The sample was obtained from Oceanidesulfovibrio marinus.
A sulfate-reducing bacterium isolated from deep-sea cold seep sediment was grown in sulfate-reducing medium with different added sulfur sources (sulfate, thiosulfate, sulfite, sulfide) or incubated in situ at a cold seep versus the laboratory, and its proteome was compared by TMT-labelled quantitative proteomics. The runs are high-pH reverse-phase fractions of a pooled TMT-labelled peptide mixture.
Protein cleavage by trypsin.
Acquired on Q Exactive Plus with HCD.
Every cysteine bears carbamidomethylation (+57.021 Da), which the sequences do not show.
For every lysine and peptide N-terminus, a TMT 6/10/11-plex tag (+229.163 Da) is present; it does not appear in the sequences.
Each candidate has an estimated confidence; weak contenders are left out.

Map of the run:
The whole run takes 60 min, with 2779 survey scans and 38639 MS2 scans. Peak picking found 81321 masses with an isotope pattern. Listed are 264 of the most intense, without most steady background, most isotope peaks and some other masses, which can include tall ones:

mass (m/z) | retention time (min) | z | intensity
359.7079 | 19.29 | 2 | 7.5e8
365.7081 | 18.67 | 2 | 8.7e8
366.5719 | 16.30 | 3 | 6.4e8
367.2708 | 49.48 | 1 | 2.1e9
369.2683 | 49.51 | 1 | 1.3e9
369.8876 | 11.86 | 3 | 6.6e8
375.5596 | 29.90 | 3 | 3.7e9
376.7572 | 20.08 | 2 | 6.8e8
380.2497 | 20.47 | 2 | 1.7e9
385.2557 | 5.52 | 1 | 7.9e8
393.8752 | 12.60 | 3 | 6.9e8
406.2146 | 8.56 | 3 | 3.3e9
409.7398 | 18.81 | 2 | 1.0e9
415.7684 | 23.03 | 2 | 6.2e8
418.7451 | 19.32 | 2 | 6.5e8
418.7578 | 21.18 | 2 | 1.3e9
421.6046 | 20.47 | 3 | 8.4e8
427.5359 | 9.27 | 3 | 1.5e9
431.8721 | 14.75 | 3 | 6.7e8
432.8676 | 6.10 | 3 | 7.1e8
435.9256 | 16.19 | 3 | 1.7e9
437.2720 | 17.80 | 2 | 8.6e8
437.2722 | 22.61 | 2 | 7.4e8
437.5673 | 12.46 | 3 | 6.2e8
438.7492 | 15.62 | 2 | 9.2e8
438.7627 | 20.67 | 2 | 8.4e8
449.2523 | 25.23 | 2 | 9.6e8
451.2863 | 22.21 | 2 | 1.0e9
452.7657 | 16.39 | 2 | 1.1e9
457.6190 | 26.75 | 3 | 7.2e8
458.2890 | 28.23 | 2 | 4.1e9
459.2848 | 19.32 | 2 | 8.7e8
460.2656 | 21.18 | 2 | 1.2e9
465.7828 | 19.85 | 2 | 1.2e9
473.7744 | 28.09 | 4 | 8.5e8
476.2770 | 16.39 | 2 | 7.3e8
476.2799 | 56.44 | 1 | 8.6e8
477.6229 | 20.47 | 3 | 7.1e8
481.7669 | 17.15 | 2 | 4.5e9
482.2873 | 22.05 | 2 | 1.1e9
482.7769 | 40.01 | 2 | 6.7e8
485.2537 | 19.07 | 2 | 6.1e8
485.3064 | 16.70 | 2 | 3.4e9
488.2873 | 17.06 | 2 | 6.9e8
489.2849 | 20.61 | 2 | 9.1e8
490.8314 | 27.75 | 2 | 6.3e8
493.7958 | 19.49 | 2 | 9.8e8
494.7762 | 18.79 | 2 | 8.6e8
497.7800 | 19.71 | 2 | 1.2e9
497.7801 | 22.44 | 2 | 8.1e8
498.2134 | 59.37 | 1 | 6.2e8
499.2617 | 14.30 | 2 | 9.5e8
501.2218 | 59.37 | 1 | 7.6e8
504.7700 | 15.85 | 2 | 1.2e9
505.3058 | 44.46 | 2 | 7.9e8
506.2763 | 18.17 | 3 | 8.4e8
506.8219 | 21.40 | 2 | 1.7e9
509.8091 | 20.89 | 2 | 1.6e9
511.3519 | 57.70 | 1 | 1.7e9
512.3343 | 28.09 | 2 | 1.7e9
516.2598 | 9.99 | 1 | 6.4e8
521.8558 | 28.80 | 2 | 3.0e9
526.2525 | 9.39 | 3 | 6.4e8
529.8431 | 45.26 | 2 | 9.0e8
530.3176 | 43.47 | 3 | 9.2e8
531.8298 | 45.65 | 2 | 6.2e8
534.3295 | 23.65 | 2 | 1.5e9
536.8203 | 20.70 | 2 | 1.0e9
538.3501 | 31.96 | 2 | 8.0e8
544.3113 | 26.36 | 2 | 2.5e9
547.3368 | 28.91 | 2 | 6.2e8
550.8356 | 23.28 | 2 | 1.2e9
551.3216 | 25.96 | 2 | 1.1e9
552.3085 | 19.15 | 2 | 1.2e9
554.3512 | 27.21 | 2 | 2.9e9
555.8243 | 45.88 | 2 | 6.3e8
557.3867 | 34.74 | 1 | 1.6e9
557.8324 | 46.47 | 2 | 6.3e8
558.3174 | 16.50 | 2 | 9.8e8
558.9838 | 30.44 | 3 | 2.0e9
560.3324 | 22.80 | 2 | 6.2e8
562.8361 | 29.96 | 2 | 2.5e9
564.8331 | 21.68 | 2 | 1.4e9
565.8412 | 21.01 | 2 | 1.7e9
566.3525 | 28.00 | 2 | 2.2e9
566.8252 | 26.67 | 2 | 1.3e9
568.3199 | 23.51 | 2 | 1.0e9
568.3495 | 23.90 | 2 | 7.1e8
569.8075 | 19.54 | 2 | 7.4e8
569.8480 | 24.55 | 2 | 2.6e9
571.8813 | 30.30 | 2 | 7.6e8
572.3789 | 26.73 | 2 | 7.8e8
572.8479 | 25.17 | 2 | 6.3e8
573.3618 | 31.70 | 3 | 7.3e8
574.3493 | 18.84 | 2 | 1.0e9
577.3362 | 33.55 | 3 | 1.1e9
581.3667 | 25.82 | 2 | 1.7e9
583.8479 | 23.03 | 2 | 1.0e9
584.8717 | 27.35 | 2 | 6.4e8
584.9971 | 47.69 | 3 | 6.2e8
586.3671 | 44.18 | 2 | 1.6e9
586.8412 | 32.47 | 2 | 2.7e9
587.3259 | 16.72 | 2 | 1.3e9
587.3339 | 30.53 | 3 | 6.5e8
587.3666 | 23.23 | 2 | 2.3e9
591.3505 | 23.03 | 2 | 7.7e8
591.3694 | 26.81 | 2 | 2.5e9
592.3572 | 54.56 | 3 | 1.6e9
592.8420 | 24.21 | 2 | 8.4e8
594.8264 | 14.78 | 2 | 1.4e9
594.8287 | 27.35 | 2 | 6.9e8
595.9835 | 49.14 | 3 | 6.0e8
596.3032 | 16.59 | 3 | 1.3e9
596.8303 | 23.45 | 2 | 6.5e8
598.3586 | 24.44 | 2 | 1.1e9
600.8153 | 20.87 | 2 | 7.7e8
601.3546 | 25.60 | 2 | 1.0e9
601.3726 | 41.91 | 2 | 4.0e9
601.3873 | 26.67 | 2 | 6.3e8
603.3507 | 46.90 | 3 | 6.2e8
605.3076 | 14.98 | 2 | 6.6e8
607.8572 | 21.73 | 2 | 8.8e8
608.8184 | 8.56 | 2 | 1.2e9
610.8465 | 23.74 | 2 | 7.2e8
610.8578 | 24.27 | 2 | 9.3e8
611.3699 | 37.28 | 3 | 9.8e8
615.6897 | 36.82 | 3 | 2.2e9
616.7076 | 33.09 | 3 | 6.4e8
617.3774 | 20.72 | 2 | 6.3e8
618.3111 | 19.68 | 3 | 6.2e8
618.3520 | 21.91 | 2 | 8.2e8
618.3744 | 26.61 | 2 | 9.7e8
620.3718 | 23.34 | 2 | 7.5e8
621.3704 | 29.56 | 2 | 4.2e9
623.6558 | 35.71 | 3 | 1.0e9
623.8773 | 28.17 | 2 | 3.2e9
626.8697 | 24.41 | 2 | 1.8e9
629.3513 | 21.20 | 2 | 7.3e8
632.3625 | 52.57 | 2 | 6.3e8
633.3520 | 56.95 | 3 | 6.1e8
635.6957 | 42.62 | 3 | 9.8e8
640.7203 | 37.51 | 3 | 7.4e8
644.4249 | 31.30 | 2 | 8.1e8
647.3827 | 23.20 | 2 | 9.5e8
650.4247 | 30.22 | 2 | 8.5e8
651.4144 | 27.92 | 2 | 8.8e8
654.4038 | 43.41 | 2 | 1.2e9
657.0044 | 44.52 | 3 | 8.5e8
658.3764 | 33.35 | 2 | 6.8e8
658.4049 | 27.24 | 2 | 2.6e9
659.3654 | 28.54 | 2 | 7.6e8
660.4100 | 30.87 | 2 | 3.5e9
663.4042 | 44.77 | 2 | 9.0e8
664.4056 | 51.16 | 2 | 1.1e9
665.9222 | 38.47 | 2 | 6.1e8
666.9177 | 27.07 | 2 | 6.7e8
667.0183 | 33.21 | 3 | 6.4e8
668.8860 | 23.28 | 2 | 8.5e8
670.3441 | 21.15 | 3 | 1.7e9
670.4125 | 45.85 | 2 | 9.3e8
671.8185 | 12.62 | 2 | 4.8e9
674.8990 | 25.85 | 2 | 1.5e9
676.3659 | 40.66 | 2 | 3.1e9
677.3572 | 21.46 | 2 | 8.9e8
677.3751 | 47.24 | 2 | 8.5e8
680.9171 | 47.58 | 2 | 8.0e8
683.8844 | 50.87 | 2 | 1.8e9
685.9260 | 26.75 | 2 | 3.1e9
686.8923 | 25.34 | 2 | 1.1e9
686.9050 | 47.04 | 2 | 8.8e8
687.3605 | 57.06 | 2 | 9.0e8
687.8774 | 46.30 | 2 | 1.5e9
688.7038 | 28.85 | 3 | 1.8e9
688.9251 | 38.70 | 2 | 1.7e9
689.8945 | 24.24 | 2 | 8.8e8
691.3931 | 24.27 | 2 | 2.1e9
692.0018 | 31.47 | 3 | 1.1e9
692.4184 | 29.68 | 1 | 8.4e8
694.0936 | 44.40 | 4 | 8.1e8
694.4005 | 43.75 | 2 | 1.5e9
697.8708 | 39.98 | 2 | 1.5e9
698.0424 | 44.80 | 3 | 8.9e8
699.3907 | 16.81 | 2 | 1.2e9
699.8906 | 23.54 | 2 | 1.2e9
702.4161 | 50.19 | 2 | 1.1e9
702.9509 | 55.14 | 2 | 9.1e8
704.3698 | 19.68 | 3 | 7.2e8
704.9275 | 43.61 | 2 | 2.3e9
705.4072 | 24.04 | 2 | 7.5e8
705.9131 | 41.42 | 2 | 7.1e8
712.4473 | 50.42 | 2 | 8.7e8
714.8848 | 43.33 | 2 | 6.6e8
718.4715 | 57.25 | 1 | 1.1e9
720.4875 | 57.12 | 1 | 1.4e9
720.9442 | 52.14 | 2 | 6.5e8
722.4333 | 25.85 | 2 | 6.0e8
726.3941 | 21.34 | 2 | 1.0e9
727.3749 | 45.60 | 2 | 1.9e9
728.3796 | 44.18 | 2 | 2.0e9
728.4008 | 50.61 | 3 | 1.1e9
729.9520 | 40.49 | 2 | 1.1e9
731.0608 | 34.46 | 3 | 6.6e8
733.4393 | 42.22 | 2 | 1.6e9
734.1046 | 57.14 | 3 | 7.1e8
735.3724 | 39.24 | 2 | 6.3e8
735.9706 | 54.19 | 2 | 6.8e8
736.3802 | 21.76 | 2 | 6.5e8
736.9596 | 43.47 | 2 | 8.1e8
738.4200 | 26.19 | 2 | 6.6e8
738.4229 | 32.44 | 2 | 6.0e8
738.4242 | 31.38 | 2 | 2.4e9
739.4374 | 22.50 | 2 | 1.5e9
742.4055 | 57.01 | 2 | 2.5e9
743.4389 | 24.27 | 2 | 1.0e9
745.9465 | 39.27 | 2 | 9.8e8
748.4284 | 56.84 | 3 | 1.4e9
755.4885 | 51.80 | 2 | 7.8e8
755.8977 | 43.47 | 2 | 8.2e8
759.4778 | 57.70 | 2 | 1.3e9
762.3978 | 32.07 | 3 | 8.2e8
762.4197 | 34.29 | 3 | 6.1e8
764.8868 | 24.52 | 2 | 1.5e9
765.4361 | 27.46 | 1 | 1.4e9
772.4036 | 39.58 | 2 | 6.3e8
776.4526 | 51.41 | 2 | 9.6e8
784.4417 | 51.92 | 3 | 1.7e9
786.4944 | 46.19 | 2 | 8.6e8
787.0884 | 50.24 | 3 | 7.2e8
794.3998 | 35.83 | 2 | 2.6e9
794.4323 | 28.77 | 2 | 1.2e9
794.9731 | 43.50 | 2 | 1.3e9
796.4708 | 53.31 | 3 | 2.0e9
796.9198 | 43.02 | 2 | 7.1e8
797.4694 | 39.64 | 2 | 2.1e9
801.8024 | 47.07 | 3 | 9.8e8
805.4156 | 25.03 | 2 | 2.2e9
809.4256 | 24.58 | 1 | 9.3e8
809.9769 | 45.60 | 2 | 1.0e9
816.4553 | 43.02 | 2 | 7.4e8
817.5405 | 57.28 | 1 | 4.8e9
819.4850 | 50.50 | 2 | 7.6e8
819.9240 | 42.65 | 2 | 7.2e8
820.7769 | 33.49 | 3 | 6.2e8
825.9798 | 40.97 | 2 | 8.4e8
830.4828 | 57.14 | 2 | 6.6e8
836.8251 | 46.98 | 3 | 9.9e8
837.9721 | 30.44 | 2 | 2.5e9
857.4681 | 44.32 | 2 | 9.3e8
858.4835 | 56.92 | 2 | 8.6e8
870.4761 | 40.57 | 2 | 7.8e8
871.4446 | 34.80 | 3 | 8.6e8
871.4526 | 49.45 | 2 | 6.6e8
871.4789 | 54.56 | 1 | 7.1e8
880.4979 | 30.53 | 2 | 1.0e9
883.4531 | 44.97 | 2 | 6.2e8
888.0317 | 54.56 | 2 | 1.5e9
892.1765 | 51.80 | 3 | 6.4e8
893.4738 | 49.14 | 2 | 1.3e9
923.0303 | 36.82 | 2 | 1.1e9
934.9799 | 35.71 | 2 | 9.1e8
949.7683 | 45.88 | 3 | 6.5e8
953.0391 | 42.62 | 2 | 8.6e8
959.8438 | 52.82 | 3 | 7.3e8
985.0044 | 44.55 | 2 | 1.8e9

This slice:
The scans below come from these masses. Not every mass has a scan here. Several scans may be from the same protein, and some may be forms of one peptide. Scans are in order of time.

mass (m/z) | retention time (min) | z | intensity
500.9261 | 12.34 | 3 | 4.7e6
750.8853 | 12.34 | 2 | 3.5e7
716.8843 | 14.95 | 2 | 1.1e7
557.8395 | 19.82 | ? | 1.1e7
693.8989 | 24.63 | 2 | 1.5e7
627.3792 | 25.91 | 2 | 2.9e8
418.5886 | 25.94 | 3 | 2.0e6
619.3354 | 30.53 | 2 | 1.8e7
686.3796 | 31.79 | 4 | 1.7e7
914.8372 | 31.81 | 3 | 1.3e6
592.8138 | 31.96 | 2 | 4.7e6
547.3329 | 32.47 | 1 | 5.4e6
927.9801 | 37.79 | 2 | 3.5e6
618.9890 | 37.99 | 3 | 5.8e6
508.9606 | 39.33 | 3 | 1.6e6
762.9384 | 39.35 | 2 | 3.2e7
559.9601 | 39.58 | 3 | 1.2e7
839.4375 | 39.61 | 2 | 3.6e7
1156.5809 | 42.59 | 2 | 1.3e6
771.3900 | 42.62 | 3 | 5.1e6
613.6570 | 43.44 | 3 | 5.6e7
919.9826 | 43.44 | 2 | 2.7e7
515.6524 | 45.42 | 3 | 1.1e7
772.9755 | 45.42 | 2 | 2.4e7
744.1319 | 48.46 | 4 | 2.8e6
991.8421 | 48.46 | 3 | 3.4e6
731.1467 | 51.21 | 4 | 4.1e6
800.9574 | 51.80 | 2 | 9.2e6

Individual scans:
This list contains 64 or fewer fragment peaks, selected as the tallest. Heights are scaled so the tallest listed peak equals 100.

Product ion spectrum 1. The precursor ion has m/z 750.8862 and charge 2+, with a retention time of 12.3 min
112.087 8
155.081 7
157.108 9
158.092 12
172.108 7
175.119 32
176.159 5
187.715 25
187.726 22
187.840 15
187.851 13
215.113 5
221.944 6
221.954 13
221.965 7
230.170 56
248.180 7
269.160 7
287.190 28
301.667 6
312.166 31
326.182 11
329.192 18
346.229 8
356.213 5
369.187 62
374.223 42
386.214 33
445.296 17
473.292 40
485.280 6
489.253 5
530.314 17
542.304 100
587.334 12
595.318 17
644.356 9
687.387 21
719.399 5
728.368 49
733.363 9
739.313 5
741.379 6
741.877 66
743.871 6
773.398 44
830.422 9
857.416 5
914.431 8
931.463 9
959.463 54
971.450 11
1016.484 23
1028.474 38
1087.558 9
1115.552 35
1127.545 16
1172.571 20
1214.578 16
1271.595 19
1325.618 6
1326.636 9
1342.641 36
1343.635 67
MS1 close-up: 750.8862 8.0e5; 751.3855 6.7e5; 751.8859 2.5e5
Assignments: y6 542.30, prec-18^2+ 741.88, y4-17 369.19, tag ion 230.17, b9 959.46, y8 728.37, b7 773.40, b2 374.22, b3 473.29, y12 1028.47, b11 1115.55, y4 386.21, y1 175.12, y3-17 312.17, b1 287.19, b10 1016.48, b12 1172.57, y3 329.19, b4 530.31, a3 445.30, y13 1127.55, y14 1214.58, b5 587.33, y1-17 158.09, y11 971.45, a11 1087.56, b14 1326.64, b8 830.42, b6 644.36, y1-18 157.11, a9 931.46, y10 914.43, a2 346.23, imm R-17 112.09, int(GP) 155.08, y5 485.28, b2-18 356.21, y9 857.42, y2-17 215.11
First choice: GSVGGGEGEGVGPGR 99%
Source protein: TonB family protein (DQK91_09455, A0A6P1ZK13)

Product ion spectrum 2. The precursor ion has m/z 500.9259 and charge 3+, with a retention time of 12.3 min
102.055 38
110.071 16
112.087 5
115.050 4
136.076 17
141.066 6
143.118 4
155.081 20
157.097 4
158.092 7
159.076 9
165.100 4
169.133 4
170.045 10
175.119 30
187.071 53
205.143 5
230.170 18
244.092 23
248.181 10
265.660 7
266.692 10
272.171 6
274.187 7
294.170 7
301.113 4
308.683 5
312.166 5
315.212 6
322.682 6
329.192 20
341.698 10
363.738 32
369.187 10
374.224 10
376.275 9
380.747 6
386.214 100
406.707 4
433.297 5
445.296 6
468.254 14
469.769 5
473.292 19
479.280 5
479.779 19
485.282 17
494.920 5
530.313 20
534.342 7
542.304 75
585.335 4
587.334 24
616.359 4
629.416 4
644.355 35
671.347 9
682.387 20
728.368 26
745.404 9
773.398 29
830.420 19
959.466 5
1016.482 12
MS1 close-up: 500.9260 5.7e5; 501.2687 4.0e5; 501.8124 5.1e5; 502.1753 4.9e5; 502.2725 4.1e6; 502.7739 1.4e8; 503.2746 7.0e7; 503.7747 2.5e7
The same neutral mass as scan 1, in a different charge state and at about the same time. Recurring here: scan 1's b9, b10, y1, y3, y4, y5, y6 and y8.
Assignments: y4 386.21, y6 542.30, int(GE) 187.07, imm E 102.06, b6 644.36, y1 175.12, b7 773.40, y8 728.37, b5 587.33, int(GGE) 244.09, b4 530.31, y3 329.19, int(GP) 155.08, b8 830.42, b3 473.29, tag ion 230.17, y5 485.28, y5-17 468.25, b10 1016.48, b2 374.22, y4-17 369.19, y7 671.35, a7 745.40, int(GE-28) 159.08, y1-17 158.09, a3 445.30, y3-17 312.17, prec-18^3+ 494.92, imm R-17 112.09, b9 959.47, y3^2+ 165.10, int(VG) 157.10, a6 616.36, int(GGGE) 301.11, int(GG) 115.05
First choice: GSVGGGEGEGVGPGR 99%
Source protein: TonB family protein (DQK91_09455, A0A6P1ZK13)

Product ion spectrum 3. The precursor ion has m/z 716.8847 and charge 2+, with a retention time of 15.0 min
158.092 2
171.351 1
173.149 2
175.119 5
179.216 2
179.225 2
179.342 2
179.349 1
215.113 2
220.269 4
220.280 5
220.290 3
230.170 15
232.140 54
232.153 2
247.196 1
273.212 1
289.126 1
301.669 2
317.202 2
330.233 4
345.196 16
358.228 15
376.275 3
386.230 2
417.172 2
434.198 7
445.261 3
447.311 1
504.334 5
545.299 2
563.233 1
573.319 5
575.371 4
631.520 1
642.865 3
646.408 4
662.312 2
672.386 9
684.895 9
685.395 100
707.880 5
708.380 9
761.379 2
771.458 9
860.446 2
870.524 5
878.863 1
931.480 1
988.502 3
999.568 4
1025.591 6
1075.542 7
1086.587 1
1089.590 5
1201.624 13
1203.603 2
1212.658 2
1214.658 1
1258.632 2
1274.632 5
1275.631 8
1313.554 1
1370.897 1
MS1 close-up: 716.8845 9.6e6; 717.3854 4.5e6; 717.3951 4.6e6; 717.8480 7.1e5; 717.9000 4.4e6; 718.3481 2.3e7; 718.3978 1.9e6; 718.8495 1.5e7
Assignments: y2 232.14, tag ion 230.17, b1 358.23, b10 1201.62, b6 771.46, b5 672.39, y11 1075.54, y4 434.20, b4 573.32, prec-18^2+ 707.88, y1 175.12, b7 870.52, b8 999.57, a1 330.23, b2 445.26, y10 988.50, y7 761.38, y1-17 158.09, y2-17 215.11, y8 860.45, y4-17 417.17, b11 1258.63, y6 662.31, y9 931.48, b9 1086.59
First choice: QSGAVVVESDGR 99%
Source protein: ABC-type uncharacterized transport system domain-containing protein (E8L03_16260, A0ABX6NJS9)
Looks chimeric with: DPM[Oxidation]QAAAGAK [z=2] - y1 376.28, y2 447.31, y3 504.33, y4 575.37, y5 646.41, y9 1089.59

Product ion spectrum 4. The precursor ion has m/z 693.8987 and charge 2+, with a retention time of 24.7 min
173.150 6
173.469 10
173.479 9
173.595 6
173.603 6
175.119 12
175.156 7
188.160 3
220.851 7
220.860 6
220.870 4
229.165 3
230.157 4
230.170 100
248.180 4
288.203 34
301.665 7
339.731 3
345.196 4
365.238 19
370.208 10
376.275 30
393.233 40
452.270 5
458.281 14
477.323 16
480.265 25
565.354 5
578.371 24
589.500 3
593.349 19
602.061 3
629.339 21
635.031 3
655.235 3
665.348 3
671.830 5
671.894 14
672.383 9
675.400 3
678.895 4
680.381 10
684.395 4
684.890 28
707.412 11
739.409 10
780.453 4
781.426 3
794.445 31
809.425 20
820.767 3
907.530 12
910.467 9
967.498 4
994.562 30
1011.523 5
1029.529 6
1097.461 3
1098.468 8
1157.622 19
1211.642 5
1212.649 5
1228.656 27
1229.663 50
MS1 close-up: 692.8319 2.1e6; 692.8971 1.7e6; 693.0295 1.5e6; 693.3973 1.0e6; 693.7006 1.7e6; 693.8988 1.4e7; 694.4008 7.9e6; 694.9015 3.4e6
Assignments: tag ion 230.17, b1 393.23, y5 794.45, y1 376.28, y7 994.56, prec-18^2+ 684.89, b2 480.27, y3 578.37, b5 809.43, a1 365.24, b3 593.35, y2 477.32, y6 907.53, y4 707.41, b4 680.38, b6 910.47, b7 1011.52, a2 452.27, a3 565.35, a5 781.43
First choice: YSLSETTK 99%
Source protein: ABC-type uncharacterized transport system domain-containing protein (E8L03_16260, A0ABX6NJS9)

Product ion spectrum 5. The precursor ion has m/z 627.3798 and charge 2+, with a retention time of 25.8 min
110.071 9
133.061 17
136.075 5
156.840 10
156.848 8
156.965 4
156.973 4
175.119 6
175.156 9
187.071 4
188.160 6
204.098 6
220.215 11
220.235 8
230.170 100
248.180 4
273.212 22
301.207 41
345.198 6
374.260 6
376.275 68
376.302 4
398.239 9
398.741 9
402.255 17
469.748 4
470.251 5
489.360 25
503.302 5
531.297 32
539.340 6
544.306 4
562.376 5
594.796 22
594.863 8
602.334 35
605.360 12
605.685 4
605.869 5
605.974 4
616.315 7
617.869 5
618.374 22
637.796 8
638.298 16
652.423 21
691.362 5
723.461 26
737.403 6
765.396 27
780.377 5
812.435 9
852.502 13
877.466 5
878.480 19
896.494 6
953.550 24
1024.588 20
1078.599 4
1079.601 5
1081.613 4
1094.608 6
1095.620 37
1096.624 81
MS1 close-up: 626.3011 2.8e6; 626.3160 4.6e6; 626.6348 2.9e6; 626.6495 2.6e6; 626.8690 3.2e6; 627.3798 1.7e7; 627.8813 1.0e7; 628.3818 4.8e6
Assignments: tag ion 230.17, y1 376.28, b1 301.21, b4 602.33, b3 531.30, b5 765.40, y4 723.46, y2 489.36, y6 953.55, a1 273.21, prec-18^2+ 618.37, y3 652.42, b6 878.48, b2 402.26, y5 852.50, a5 737.40, a2 374.26, imm Y 136.08, a3 503.30
First choice: ATEAYLK 99%
Source protein: SDR family oxidoreductase (E8L03_11170, A0ABX6NFR1)

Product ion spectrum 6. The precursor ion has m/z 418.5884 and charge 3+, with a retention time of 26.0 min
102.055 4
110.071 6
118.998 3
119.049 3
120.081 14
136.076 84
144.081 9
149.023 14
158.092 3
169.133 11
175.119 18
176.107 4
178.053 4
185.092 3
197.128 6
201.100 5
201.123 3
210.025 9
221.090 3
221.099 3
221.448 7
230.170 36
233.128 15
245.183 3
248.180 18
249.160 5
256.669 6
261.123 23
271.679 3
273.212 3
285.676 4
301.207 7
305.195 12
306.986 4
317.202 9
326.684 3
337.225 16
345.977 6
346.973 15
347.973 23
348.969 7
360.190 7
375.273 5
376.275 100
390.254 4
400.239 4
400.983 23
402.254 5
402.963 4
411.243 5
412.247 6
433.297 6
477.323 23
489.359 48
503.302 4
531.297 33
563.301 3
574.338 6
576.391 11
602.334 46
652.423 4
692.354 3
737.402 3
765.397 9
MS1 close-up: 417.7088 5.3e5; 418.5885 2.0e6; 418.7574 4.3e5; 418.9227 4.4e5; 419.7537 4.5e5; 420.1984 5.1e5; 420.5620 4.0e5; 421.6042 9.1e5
Same neutral mass as scan 5, in a different charge state and at about the same time. Shared peaks include scan 5's b1, b2, b3, b4, b5, y1, y2 and y3.
Assignments: y1 376.28, imm Y 136.08, y2 489.36, b4 602.33, tag ion 230.17, b3 531.30, b5 765.40, b1 301.21, a4 574.34, b2 402.25, y3 652.42, a3 503.30, imm E 102.06, a1 273.21, y2^2+ 245.18, a5 737.40
First choice: ATEAYLK 99%
Source protein: SDR family oxidoreductase (E8L03_11170, A0ABX6NFR1)

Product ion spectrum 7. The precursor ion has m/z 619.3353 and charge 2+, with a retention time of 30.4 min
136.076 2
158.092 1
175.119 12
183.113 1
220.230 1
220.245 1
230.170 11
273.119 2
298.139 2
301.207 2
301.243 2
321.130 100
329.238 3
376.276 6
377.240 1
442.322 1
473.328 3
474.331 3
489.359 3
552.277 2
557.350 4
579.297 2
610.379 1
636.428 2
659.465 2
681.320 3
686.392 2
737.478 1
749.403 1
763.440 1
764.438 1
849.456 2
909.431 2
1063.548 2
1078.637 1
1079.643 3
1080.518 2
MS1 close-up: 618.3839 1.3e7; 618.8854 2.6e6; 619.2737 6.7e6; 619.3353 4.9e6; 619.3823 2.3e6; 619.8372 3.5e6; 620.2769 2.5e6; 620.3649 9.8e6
Assignments: y1 175.12, tag ion 230.17, b3 557.35, y5 681.32, b1 329.24, b4 686.39, b7 1063.55, imm Y 136.08, b5 849.46, y2-17 273.12, y4 552.28, y7 909.43, a1 301.24, b2 442.32, y1-17 158.09
First choice: VLDEYVDR 99%
Source protein: ABC-type uncharacterized transport system domain-containing protein (E8L03_16260, A0ABX6NJS9)

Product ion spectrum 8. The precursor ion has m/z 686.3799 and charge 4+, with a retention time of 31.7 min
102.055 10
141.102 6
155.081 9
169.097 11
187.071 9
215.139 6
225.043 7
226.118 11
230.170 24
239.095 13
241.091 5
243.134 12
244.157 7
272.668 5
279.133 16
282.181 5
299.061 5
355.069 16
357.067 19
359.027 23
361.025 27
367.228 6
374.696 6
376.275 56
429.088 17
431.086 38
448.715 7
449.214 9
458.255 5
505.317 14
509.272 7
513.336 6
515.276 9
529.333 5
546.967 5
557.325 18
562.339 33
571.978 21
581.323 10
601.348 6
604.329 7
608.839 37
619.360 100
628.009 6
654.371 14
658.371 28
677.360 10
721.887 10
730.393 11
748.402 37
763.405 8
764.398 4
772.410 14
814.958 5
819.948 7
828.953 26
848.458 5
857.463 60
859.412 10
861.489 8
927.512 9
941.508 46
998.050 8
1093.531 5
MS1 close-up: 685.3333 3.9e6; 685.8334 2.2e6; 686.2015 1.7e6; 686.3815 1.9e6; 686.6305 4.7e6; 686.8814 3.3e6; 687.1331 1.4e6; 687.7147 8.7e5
Assignments: y4 619.36, b11^2+ 857.46, y1 376.28, b13^2+ 941.51, b6^2+ 608.84, y5 748.40, y3 562.34, b10^2+ 828.95, tag ion 230.17, b11^3+ 571.98, b9^2+ 772.41, y2 505.32, int(LE) 243.13, int(GPA) 226.12, y5-18 730.39, int(PA) 169.10, imm E 102.06, b8^2+ 721.89, b3 581.32, b5 859.41, int(EG) 187.07, b9^3+ 515.28, int(GP) 155.08, y6 861.49, b14^2+ 998.05, b9-18^2+ 763.41, b12^3+ 604.33, y2-18^2+ 244.16, b10-18^2+ 819.95, int(TL) 215.14, b13^3+ 628.01, int(PA-28) 141.10, b1 367.23, y4-18 601.35, y7-17^2+ 458.26, int(PAL) 282.18, y3-18^2+ 272.67, b11-18^2+ 848.46
First choice: HVDYDKPETLGPALEGGEK 99%
Source protein: SDR family oxidoreductase (E8L03_11170, A0ABX6NFR1)

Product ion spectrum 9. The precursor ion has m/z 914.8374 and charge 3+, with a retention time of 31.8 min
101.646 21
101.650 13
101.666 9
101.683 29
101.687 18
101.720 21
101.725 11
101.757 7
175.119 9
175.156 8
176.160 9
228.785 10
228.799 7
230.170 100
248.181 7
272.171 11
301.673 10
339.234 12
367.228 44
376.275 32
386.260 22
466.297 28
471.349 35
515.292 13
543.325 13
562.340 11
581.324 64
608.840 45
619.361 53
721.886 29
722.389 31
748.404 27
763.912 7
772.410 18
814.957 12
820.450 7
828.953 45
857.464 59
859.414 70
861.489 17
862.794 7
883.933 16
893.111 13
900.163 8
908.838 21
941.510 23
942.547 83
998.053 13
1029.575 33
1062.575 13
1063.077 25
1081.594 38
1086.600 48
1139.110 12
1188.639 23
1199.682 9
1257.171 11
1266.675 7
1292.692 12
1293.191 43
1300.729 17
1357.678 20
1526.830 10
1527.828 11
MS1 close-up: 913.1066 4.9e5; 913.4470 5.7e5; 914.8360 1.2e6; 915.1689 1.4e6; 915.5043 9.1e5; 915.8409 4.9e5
The same neutral mass as scan 8, in a different charge state and at about the same time. Recurring here: that scan's b11^2+, b13^2+, b14^2+, y1, y3, y4, y5 and y6.
Assignments: tag ion 230.17, y14^2+ 942.55, b5 859.41, b3 581.32, b11^2+ 857.46, y4 619.36, y9 1086.60, b10^2+ 828.95, b6^2+ 608.84, b1 367.23, y16^2+ 1081.59, y8 1029.58, y1 376.28, b8^2+ iso1 722.39, b8^2+ 721.89, b2 466.30, y5 748.40, b15^2+ iso1 1063.08, y18^2+ 1188.64, b13^2+ 941.51, prec-18^3+ 908.84, b9^2+ 772.41, y11 1300.73, y6 861.49, y8^2+ 515.29, b14^2+ 998.05, b15^2+ 1062.58, y17^2+ 1139.11, a1 339.23, y13 iso1 1527.83, y3 562.34, y4-17^2+ 301.67, y13 1526.83, y10 1199.68, y13^2+ 763.91
First choice: HVDYDKPETLGPALEGGEK 99%
Source protein: SDR family oxidoreductase (E8L03_11170, A0ABX6NFR1)

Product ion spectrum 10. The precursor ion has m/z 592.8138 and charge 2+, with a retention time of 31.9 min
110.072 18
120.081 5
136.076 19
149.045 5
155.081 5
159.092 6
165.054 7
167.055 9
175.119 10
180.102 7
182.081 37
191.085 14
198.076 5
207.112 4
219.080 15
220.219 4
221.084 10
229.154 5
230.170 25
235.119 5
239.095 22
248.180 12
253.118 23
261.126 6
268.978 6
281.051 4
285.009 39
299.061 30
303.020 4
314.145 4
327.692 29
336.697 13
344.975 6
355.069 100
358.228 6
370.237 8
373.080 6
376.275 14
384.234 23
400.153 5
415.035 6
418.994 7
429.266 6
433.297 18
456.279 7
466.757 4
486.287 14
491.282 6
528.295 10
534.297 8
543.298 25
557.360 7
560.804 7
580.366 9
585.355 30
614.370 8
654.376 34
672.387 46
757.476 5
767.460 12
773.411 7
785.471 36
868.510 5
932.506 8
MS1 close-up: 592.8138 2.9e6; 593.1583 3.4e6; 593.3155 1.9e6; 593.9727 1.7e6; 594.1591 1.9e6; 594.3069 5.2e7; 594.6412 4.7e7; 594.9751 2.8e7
Assignments: b5 672.39, y1 182.08, b6 785.47, b5-18 654.38, b4 585.36, tag ion 230.17, y2 253.12, imm Y 136.08, b3 486.29, b6-18 767.46, b7 932.51, a4 557.36, b1 358.23, b2 429.27, y3 400.15, b7-64 868.51, a6 757.48
First choice: QAGVSLM[Oxidation]AY 99%
Source protein: SDR family oxidoreductase (E8L03_11170, A0ABX6NFR1)

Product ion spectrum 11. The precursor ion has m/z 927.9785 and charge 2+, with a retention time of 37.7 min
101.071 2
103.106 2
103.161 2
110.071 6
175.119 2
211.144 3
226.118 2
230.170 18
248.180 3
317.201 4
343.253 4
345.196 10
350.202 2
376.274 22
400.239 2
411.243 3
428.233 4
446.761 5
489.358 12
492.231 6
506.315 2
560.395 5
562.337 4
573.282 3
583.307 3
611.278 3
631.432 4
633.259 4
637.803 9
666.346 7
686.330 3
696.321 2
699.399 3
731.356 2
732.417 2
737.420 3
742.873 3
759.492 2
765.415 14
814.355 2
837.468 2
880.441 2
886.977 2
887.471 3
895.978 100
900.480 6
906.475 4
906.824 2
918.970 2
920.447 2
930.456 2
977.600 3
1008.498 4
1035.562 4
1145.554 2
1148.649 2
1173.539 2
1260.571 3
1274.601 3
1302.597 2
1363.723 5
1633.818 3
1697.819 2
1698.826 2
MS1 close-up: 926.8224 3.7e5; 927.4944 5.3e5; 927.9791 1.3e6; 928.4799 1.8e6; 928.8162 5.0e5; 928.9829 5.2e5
Assignments: prec-64^2+ 895.98, y1 376.27, tag ion 230.17, y2 489.36, b1 345.20, b2 492.23, y3 560.40, y10 1363.72, b2-64 428.23, y4 631.43, a1 317.20, y7 977.60, y5 759.49, prec-18^2+ 918.97, b5-64 814.36, b10-64 1302.60, imm Q 101.07
First choice: DM[Oxidation]PCEAFQAALK 99%
Source protein: SDR family oxidoreductase (E8L03_11170, A0ABX6NFR1)

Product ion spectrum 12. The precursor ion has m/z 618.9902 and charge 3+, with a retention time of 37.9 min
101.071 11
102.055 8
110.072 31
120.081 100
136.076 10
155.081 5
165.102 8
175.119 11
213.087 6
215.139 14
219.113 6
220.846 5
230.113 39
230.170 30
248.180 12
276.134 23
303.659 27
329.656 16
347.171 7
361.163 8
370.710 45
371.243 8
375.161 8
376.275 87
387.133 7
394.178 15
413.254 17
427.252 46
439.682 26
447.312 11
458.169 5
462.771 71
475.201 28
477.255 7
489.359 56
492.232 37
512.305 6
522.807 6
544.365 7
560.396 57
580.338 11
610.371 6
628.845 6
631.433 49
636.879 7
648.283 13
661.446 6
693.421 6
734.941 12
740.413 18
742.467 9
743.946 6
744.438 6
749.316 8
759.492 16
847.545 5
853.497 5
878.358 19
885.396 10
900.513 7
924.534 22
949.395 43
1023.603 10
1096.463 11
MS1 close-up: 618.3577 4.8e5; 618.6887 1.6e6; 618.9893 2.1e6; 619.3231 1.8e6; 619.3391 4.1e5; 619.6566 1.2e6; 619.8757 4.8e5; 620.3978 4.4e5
Same neutral mass as scan 11, at another charge and at about the same time. Shared peaks include that scan's b2, y1, y2, y3, y4 and y5.
Assignments: imm F 120.08, y1 376.28, y3 560.40, y2 489.36, y4 631.43, b6 949.40, b2 492.23, tag ion 230.17, b5 878.36, y5 759.49, imm Q 101.07, b7 1096.46, b6-64 885.40, y5-17 742.47, b4 749.32, imm E 102.06, int(AFQ) 347.17, int(PCE) 387.13, int(PCEA) 458.17
First choice: DM[Oxidation]PCEAFQAALK 99%
Source protein: SDR family oxidoreductase (E8L03_11170, A0ABX6NFR1)

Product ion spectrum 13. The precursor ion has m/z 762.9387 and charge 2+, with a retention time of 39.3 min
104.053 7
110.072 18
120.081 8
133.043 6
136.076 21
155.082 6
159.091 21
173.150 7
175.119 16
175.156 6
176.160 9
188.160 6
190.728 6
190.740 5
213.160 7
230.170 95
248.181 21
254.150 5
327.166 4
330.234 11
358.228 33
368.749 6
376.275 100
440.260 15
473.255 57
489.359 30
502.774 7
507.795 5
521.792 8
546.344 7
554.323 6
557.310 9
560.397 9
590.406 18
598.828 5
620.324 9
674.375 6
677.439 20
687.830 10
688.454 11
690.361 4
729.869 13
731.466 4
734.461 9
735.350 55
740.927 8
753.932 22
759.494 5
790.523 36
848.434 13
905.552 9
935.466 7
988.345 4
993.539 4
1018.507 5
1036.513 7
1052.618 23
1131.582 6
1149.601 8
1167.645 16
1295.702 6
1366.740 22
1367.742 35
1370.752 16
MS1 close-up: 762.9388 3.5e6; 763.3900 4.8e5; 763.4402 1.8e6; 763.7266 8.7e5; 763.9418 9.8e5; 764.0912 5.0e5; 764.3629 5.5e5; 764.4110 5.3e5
Assignments: y1 376.28, tag ion 230.17, b2 473.26, b4 735.35, y5 790.52, b1 358.23, y2 489.36, y7 1052.62, prec-18^2+ 753.93, y4 677.44, y3 590.41, y8 1167.65, b5 848.43, a1 330.23, b3 620.32, y6 905.55, imm F 120.08, b8 1149.60, b7 1036.51, b6 935.47, b8-18 1131.58, b7-18 1018.51
First choice: QDFDLSTIK 99%
Source protein: TonB family protein (DQK91_09455, A0A6P1ZK13)

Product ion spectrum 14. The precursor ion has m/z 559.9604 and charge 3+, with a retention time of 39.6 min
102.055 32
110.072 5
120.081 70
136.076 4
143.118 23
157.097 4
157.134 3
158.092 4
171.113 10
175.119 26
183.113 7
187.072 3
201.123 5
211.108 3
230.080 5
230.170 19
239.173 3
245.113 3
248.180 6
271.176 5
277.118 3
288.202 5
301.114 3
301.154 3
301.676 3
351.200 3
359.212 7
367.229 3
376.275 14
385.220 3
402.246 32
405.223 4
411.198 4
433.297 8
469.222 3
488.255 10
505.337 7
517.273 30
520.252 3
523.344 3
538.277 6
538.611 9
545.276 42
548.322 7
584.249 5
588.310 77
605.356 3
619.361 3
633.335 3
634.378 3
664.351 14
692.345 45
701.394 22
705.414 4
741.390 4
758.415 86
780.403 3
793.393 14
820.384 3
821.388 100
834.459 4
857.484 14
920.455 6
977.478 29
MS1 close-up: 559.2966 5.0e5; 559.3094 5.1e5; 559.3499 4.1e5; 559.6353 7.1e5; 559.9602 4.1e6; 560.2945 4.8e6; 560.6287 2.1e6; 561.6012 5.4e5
Assignments: b5 821.39, y7 758.42, y5 588.31, imm F 120.08, b4 692.35, b3 545.28, y3 402.25, imm E 102.06, y4 517.27, b7 977.48, y1 175.12, int(GL-28) 143.12, y6 701.39, tag ion 230.17, a5 793.39, a4 664.35, y8 857.48, b2 488.26, int(GL) 171.11, b1 359.21, b6 920.46, y2 288.20, y2-17 271.18, y1-17 158.09, int(VG) 157.10, y7-17 741.39, int(FE) 277.12, y3-17 385.22, int(ADN) 301.11, int(EG) 187.07, y6^2+ 351.20
First choice: EEGFEVGLADNLR 99%
Source protein: Sigma-54-dependent Fis family transcriptional regulator (DQK91_01625, A0A6P1ZLG8)

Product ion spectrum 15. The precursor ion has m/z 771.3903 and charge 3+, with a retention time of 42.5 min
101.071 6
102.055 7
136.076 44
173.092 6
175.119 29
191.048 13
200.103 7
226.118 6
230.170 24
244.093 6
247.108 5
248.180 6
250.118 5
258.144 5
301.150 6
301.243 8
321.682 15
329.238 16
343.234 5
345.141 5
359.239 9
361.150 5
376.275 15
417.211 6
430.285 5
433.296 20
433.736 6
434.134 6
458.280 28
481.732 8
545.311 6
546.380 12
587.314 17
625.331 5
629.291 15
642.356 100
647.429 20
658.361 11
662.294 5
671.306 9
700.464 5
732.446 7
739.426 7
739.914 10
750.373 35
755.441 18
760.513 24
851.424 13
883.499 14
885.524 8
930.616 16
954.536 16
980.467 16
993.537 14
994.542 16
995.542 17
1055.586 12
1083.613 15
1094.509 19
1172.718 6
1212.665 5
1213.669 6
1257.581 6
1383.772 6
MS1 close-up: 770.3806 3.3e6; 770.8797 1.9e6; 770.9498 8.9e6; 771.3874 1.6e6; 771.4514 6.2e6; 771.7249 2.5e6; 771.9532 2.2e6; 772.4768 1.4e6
Assignments: y6 642.36, imm Y 136.08, b4 750.37, y1 175.12, tag ion 230.17, b7 1094.51, y7 755.44, b3 587.31, y9 954.54, b6 980.47, y6^2+ 321.68, y8 883.50, b5 851.42, y10 1055.59, imm E 102.06, int(AQ) 200.10, y8-17^2+ 433.74, int(PGA) 226.12, imm Q 101.07, int(TAQ) 301.15, int(EN) 244.09, int(TA) 173.09, b8 1257.58, int(TEN) 345.14, y6-17 625.33
First choice: NGWYTENYTAQIPGALER 99%
Source protein: SDR family oxidoreductase (E8L03_11170, A0ABX6NFR1)

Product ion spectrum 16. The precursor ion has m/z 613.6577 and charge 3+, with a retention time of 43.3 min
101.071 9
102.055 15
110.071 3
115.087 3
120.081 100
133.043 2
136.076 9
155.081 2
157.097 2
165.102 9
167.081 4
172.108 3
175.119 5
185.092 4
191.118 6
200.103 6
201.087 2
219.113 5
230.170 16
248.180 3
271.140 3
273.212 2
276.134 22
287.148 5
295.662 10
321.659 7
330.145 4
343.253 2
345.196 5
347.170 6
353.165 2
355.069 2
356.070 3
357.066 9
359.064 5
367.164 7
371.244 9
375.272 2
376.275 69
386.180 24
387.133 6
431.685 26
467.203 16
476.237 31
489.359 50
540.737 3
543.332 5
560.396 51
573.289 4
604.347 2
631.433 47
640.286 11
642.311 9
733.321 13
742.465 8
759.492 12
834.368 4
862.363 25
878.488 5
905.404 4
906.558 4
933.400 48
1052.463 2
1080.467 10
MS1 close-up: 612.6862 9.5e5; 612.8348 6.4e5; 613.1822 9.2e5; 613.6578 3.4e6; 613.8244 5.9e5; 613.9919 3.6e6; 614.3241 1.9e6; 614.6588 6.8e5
Against scan 11, the neutral mass is about 15.99 Da lighter. The peaks in common include scan 11's b1, y1, y2, y3, y4 and y5. Moved by the same mass: that scan's b2 to 476.24.
Assignments: imm F 120.08, y1 376.28, y3 560.40, y2 489.36, b6 933.40, y4 631.43, b2 476.24, b5 862.36, int(FQ) 276.13, tag ion 230.17, imm E 102.06, b4 733.32, y5 759.49, b7 1080.47, imm Q 101.07, y5-17 742.47, int(QA) 200.10, int(AFQ) 347.17, int(AF-28) 191.12, int(PCE) 387.13, int(AF) 219.11, b1 345.20, a6 905.40, y6 906.56, b3 573.29, a5 834.37, int(QA-28) 172.11, int(QAA) 271.14, imm C(cam) 133.04, int(EA) 201.09
First choice: DMPCEAFQAALK 99%
Source protein: SDR family oxidoreductase (E8L03_11170, A0ABX6NFR1)

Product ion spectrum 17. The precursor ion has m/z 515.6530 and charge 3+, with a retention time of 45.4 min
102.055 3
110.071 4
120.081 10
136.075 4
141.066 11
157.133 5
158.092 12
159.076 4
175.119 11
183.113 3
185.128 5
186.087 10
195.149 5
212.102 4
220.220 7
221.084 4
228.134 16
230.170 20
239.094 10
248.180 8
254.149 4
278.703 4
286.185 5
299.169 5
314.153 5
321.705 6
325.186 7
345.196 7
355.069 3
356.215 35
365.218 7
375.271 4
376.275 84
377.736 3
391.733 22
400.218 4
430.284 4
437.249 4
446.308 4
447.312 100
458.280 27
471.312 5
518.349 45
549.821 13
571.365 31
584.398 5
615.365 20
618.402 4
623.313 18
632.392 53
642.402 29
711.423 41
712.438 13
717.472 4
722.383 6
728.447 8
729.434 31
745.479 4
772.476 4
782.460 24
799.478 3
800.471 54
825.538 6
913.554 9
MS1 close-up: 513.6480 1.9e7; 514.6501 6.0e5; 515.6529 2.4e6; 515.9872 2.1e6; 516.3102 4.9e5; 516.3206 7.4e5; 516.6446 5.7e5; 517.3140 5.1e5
Assignments: y2 447.31, y1 376.28, b6 800.47, y4 632.39, y3 518.35, b5-18 711.42, b3 571.37, b5 729.43, b4 642.40, b2 458.28, b6-18 782.46, tag ion 230.17, y4-17 615.37, int(LN) 228.13, int(NA-28) 158.09, int(AS-18) 141.07, int(NA) 186.09, b7 913.55, y5-17 728.45, b1 345.20, int(ALN) 299.17, int(IA-28) 157.13, int(IA) 185.13, a2 430.28, y5 745.48, a6 772.48, int(AS) 159.08
First choice: DIIASALNAAK 99%
Source protein: TonB family protein (DQK91_09455, A0A6P1ZK13)

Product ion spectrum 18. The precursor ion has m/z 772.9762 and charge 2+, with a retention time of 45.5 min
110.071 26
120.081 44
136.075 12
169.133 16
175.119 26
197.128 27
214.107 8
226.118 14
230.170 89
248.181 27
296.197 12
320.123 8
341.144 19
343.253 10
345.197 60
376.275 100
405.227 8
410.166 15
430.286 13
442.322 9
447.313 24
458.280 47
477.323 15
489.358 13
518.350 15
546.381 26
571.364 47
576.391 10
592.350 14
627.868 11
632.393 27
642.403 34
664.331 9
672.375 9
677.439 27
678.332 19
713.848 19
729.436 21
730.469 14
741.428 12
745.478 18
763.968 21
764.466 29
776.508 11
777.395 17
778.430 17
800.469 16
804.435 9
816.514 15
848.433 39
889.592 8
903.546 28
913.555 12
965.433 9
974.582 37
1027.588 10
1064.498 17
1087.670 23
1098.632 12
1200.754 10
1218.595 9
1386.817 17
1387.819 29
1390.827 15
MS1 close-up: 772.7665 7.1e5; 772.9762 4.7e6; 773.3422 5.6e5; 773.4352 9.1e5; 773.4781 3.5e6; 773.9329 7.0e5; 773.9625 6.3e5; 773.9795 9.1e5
Same neutral mass as scan 17, in a different charge state and at about the same time. The peaks in common include scan 17's b5, b6, b7, y1, y2, y3, y4 and y5.
Assignments: y1 376.28, tag ion 230.17, b1 345.20, b3 571.36, b2 458.28, y8 974.58, b4 642.40, prec-17^2+ 764.47, y7 903.55, y4 632.39, y2 447.31, y9 1087.67, b5 729.44, prec-18^2+ 763.97, y5 745.48, b6 800.47, y6 816.51, y3 518.35, a2 430.29, b9 1098.63, b7 913.56, y10 1200.75
First choice: DIIASALNAAK 99%
Source protein: TonB family protein (DQK91_09455, A0A6P1ZK13)

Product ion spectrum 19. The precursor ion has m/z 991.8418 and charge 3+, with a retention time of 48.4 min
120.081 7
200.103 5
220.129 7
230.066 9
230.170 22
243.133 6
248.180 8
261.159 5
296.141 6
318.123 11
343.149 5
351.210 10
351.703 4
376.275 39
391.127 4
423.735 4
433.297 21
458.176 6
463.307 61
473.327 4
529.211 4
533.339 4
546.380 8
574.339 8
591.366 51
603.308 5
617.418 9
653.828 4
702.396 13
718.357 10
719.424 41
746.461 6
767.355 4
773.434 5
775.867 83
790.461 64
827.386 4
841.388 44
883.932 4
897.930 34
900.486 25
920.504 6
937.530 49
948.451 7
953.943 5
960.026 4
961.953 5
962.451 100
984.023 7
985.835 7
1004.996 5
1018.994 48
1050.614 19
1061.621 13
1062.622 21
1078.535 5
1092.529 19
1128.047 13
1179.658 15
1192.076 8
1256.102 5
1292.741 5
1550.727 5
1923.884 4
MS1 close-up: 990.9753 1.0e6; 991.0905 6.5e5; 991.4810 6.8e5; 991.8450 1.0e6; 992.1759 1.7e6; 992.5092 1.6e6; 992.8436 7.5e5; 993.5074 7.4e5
Assignments: b15^2+ 962.45, b12^2+ 775.87, y5 790.46, y2 463.31, y3 591.37, y6 937.53, b16^2+ 1018.99, b13^2+ 841.39, y4 719.42, y1 376.28, b14^2+ 897.93, tag ion 230.17, y7 1050.61, b17^2+ 1092.53, y8 1179.66, b18^2+ 1128.05, y4-17 702.40, y4-18^2+ 351.21, b11^2+ 718.36, b19^2+ 1192.08, y3-17 574.34, imm F 120.08, prec-18^3+ 985.84, y6-17 920.50, int(LE) 243.13, y5-17 773.43, b15-17^2+ 953.94, y9 1292.74, b20^2+ 1256.10, b9^2+ 603.31, b12 1550.73, int(LF) 261.16, int(AQ) 200.10, b15 1923.88, b2 533.34, b10^2+ 653.83, b5^2+ 423.74, y4-17^2+ 351.70, b12-17^2+ 767.36
First choice: FRPSEGSSQTEDMLELFAQQSK 99%
Source protein: ABC-type uncharacterized transport system domain-containing protein (E8L03_16260, A0ABX6NJS9)

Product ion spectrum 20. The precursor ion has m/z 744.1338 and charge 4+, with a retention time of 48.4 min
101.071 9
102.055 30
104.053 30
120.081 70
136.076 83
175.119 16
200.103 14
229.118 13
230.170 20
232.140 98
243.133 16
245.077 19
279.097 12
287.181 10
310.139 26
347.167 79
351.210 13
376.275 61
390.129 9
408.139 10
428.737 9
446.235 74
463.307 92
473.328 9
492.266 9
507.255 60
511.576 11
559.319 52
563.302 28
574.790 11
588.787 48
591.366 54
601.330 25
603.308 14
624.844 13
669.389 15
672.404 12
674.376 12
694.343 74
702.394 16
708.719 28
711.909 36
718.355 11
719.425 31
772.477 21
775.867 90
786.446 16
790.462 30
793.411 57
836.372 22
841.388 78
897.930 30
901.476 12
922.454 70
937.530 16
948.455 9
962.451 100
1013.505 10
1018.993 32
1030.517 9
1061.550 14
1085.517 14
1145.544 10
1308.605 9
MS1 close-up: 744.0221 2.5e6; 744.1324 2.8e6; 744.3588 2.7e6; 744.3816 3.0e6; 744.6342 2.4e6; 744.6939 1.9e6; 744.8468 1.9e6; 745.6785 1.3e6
Same neutral mass as scan 19, in a different charge state and at about the same time. The peaks in common include scan 19's b15^2+, b16^2+, y1, y2, y3, y4, y5 and y6.
Assignments: b15^2+ 962.45, y2 463.31, b12^2+ 775.87, b13^2+ 841.39, imm F 120.08, y1 376.28, y3 591.37, b16^2+ 1018.99, y4 719.43, y5 790.46, b14^2+ 897.93, imm E 102.06, imm M 104.05, tag ion 230.17, y4-17 702.39, y6 937.53, b9^2+ 603.31, y4-18^2+ 351.21, b11^2+ 718.36, y3-18^2+ 287.18, imm Q 101.07
First choice: FRPSEGSSQTEDMLELFAQQSK 99%
Source protein: ABC-type uncharacterized transport system domain-containing protein (E8L03_16260, A0ABX6NJS9)

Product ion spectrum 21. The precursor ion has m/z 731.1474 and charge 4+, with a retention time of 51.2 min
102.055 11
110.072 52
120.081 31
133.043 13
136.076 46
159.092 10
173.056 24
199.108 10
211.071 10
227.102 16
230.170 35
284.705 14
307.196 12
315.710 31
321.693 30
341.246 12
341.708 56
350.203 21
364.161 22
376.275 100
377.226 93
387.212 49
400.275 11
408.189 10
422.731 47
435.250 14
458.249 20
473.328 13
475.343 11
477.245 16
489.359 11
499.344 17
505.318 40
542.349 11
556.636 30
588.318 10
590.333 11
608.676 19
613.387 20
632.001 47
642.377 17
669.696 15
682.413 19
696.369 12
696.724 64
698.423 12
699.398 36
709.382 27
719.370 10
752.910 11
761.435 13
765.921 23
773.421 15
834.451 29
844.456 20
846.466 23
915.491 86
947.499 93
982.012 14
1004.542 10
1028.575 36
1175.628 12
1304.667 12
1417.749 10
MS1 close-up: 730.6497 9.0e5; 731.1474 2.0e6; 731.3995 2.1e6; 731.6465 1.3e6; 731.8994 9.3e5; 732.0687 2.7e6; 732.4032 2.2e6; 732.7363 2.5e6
Assignments: y1 376.28, y14^2+ 947.50, b7 915.49, imm H 110.07, y14^3+ 632.00, y2 505.32, y4 699.40, b8 1028.58, tag ion 230.17, imm F 120.08, y3^2+ 321.69, y12^3+ 556.64, y12^2+ 834.45, y10^2+ 709.38, y5 846.47, y11^2+ 765.92, int(PEH) 364.16, y4^2+ 350.20, b4 613.39, b6 844.46, b3 499.34, y3 642.38, int(PE) 227.10, int(LPEH) 477.25, b5 773.42, y15^3+ 669.70, b16^2+ 982.01, imm C(cam) 133.04, b11^2+ 696.37, y9 1304.67, y8 1175.63, b2 400.28, imm E 102.06, int(PEHLL) 590.33, b12^2+ 752.91, int(PE-28) 199.11, int(PEHLLE) 719.37, y10 1417.75, y8^2+ 588.32
First choice: VAVNCAALPEHLLESELFGHEK 99%
Source protein: Sigma-54-dependent Fis family transcriptional regulator (DQK91_01625, A0A6P1ZLG8)

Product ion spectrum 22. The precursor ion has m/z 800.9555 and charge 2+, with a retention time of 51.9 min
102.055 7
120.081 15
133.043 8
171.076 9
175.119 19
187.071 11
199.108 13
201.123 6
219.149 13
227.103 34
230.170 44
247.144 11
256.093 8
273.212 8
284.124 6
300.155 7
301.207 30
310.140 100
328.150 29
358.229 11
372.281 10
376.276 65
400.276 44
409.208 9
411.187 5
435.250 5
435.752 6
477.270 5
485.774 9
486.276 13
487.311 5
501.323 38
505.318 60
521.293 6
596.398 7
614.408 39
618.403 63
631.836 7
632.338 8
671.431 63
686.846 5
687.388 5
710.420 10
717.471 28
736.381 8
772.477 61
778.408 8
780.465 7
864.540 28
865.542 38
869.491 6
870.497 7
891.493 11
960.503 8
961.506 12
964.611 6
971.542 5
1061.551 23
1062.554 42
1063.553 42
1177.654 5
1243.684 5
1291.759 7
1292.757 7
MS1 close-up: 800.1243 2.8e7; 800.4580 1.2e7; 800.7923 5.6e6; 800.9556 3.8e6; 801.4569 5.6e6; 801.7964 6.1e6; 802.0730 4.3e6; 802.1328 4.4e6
Assignments: tag ion 230.17, y1 175.12, b1 358.23, b5 891.49, y6 710.42, b4 778.41, b2 521.29, y10 1243.68
First choice: QYWALPPIIDR 45%
Source protein: TonB family protein (DQK91_09455, A0A6P1ZK13), if the peptide is right

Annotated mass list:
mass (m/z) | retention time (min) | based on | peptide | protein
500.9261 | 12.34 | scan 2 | GSVGGGEGEGVGPGR | TonB family protein (A0A6P1ZK13)
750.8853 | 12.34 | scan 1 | GSVGGGEGEGVGPGR | TonB family protein (A0A6P1ZK13)
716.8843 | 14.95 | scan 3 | QSGAVVVESDGR | ABC-type uncharacterized transport system domain-containing protein (A0ABX6NJS9)
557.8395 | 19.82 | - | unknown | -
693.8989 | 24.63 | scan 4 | YSLSETTK | ABC-type uncharacterized transport system domain-containing protein (A0ABX6NJS9)
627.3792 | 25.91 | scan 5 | ATEAYLK | SDR family oxidoreductase (A0ABX6NFR1)
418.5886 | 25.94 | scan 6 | ATEAYLK | SDR family oxidoreductase (A0ABX6NFR1)
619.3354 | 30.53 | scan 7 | VLDEYVDR | ABC-type uncharacterized transport system domain-containing protein (A0ABX6NJS9)
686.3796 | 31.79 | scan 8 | HVDYDKPETLGPALEGGEK | SDR family oxidoreductase (A0ABX6NFR1)
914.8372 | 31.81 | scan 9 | HVDYDKPETLGPALEGGEK | SDR family oxidoreductase (A0ABX6NFR1)
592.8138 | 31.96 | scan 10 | QAGVSLM[Oxidation]AY | SDR family oxidoreductase (A0ABX6NFR1)
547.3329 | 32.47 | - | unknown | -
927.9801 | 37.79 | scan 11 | DM[Oxidation]PCEAFQAALK | SDR family oxidoreductase (A0ABX6NFR1)
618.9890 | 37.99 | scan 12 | DM[Oxidation]PCEAFQAALK | SDR family oxidoreductase (A0ABX6NFR1)
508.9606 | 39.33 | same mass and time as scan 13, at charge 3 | QDFDLSTIK | TonB family protein (A0A6P1ZK13)
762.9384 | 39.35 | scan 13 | QDFDLSTIK | TonB family protein (A0A6P1ZK13)
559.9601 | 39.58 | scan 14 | EEGFEVGLADNLR | Sigma-54-dependent Fis family transcriptional regulator (A0A6P1ZLG8)
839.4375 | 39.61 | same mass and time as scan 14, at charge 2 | EEGFEVGLADNLR | Sigma-54-dependent Fis family transcriptional regulator (A0A6P1ZLG8)
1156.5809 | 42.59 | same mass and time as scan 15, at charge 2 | NGWYTENYTAQIPGALER | SDR family oxidoreductase (A0ABX6NFR1)
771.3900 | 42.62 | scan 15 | NGWYTENYTAQIPGALER | SDR family oxidoreductase (A0ABX6NFR1)
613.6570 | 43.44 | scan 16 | DMPCEAFQAALK | SDR family oxidoreductase (A0ABX6NFR1)
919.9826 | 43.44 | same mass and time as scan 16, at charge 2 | DMPCEAFQAALK | SDR family oxidoreductase (A0ABX6NFR1)
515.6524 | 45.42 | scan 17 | DIIASALNAAK | TonB family protein (A0A6P1ZK13)
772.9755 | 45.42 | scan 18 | DIIASALNAAK | TonB family protein (A0A6P1ZK13)
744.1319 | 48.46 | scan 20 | FRPSEGSSQTEDMLELFAQQSK | ABC-type uncharacterized transport system domain-containing protein (A0ABX6NJS9)
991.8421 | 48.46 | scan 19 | FRPSEGSSQTEDMLELFAQQSK | ABC-type uncharacterized transport system domain-containing protein (A0ABX6NJS9)
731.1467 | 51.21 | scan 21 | VAVNCAALPEHLLESELFGHEK | Sigma-54-dependent Fis family transcriptional regulator (A0A6P1ZLG8)
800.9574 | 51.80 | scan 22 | QYWALPPIIDR (only a guess) | TonB family protein (A0A6P1ZK13), if the peptide is right

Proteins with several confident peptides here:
- Scans 1, 2, 13, 17 and 18: 3 peptides of TonB family protein (DQK91_09455, A0A6P1ZK13). These scans cover residues 174-184, 207-221 and 289-297 of its 328 residues. Scan 22 may belong here too.
- Scans 3, 4, 7, 19 and 20: 4 peptides of ABC-type uncharacterized transport system domain-containing protein (E8L03_16260, A0ABX6NJS9). These scans cover residues 41-48, 64-85, 108-119 and 213-220 of its 485 residues.
- Scans 5, 6, 8, 9, 10, 11, 12, 15 and 16: 5 peptides of SDR family oxidoreductase (E8L03_11170, A0ABX6NFR1). These scans cover residues 50-68, 93-101, 120-126, 137-154 and 221-232 of its 282 residues.
- Scans 14 and 21: 2 peptides of Sigma-54-dependent Fis family transcriptional regulator (DQK91_01625, A0A6P1ZLG8). These scans cover residues 26-38 and 191-212 of its 479 residues.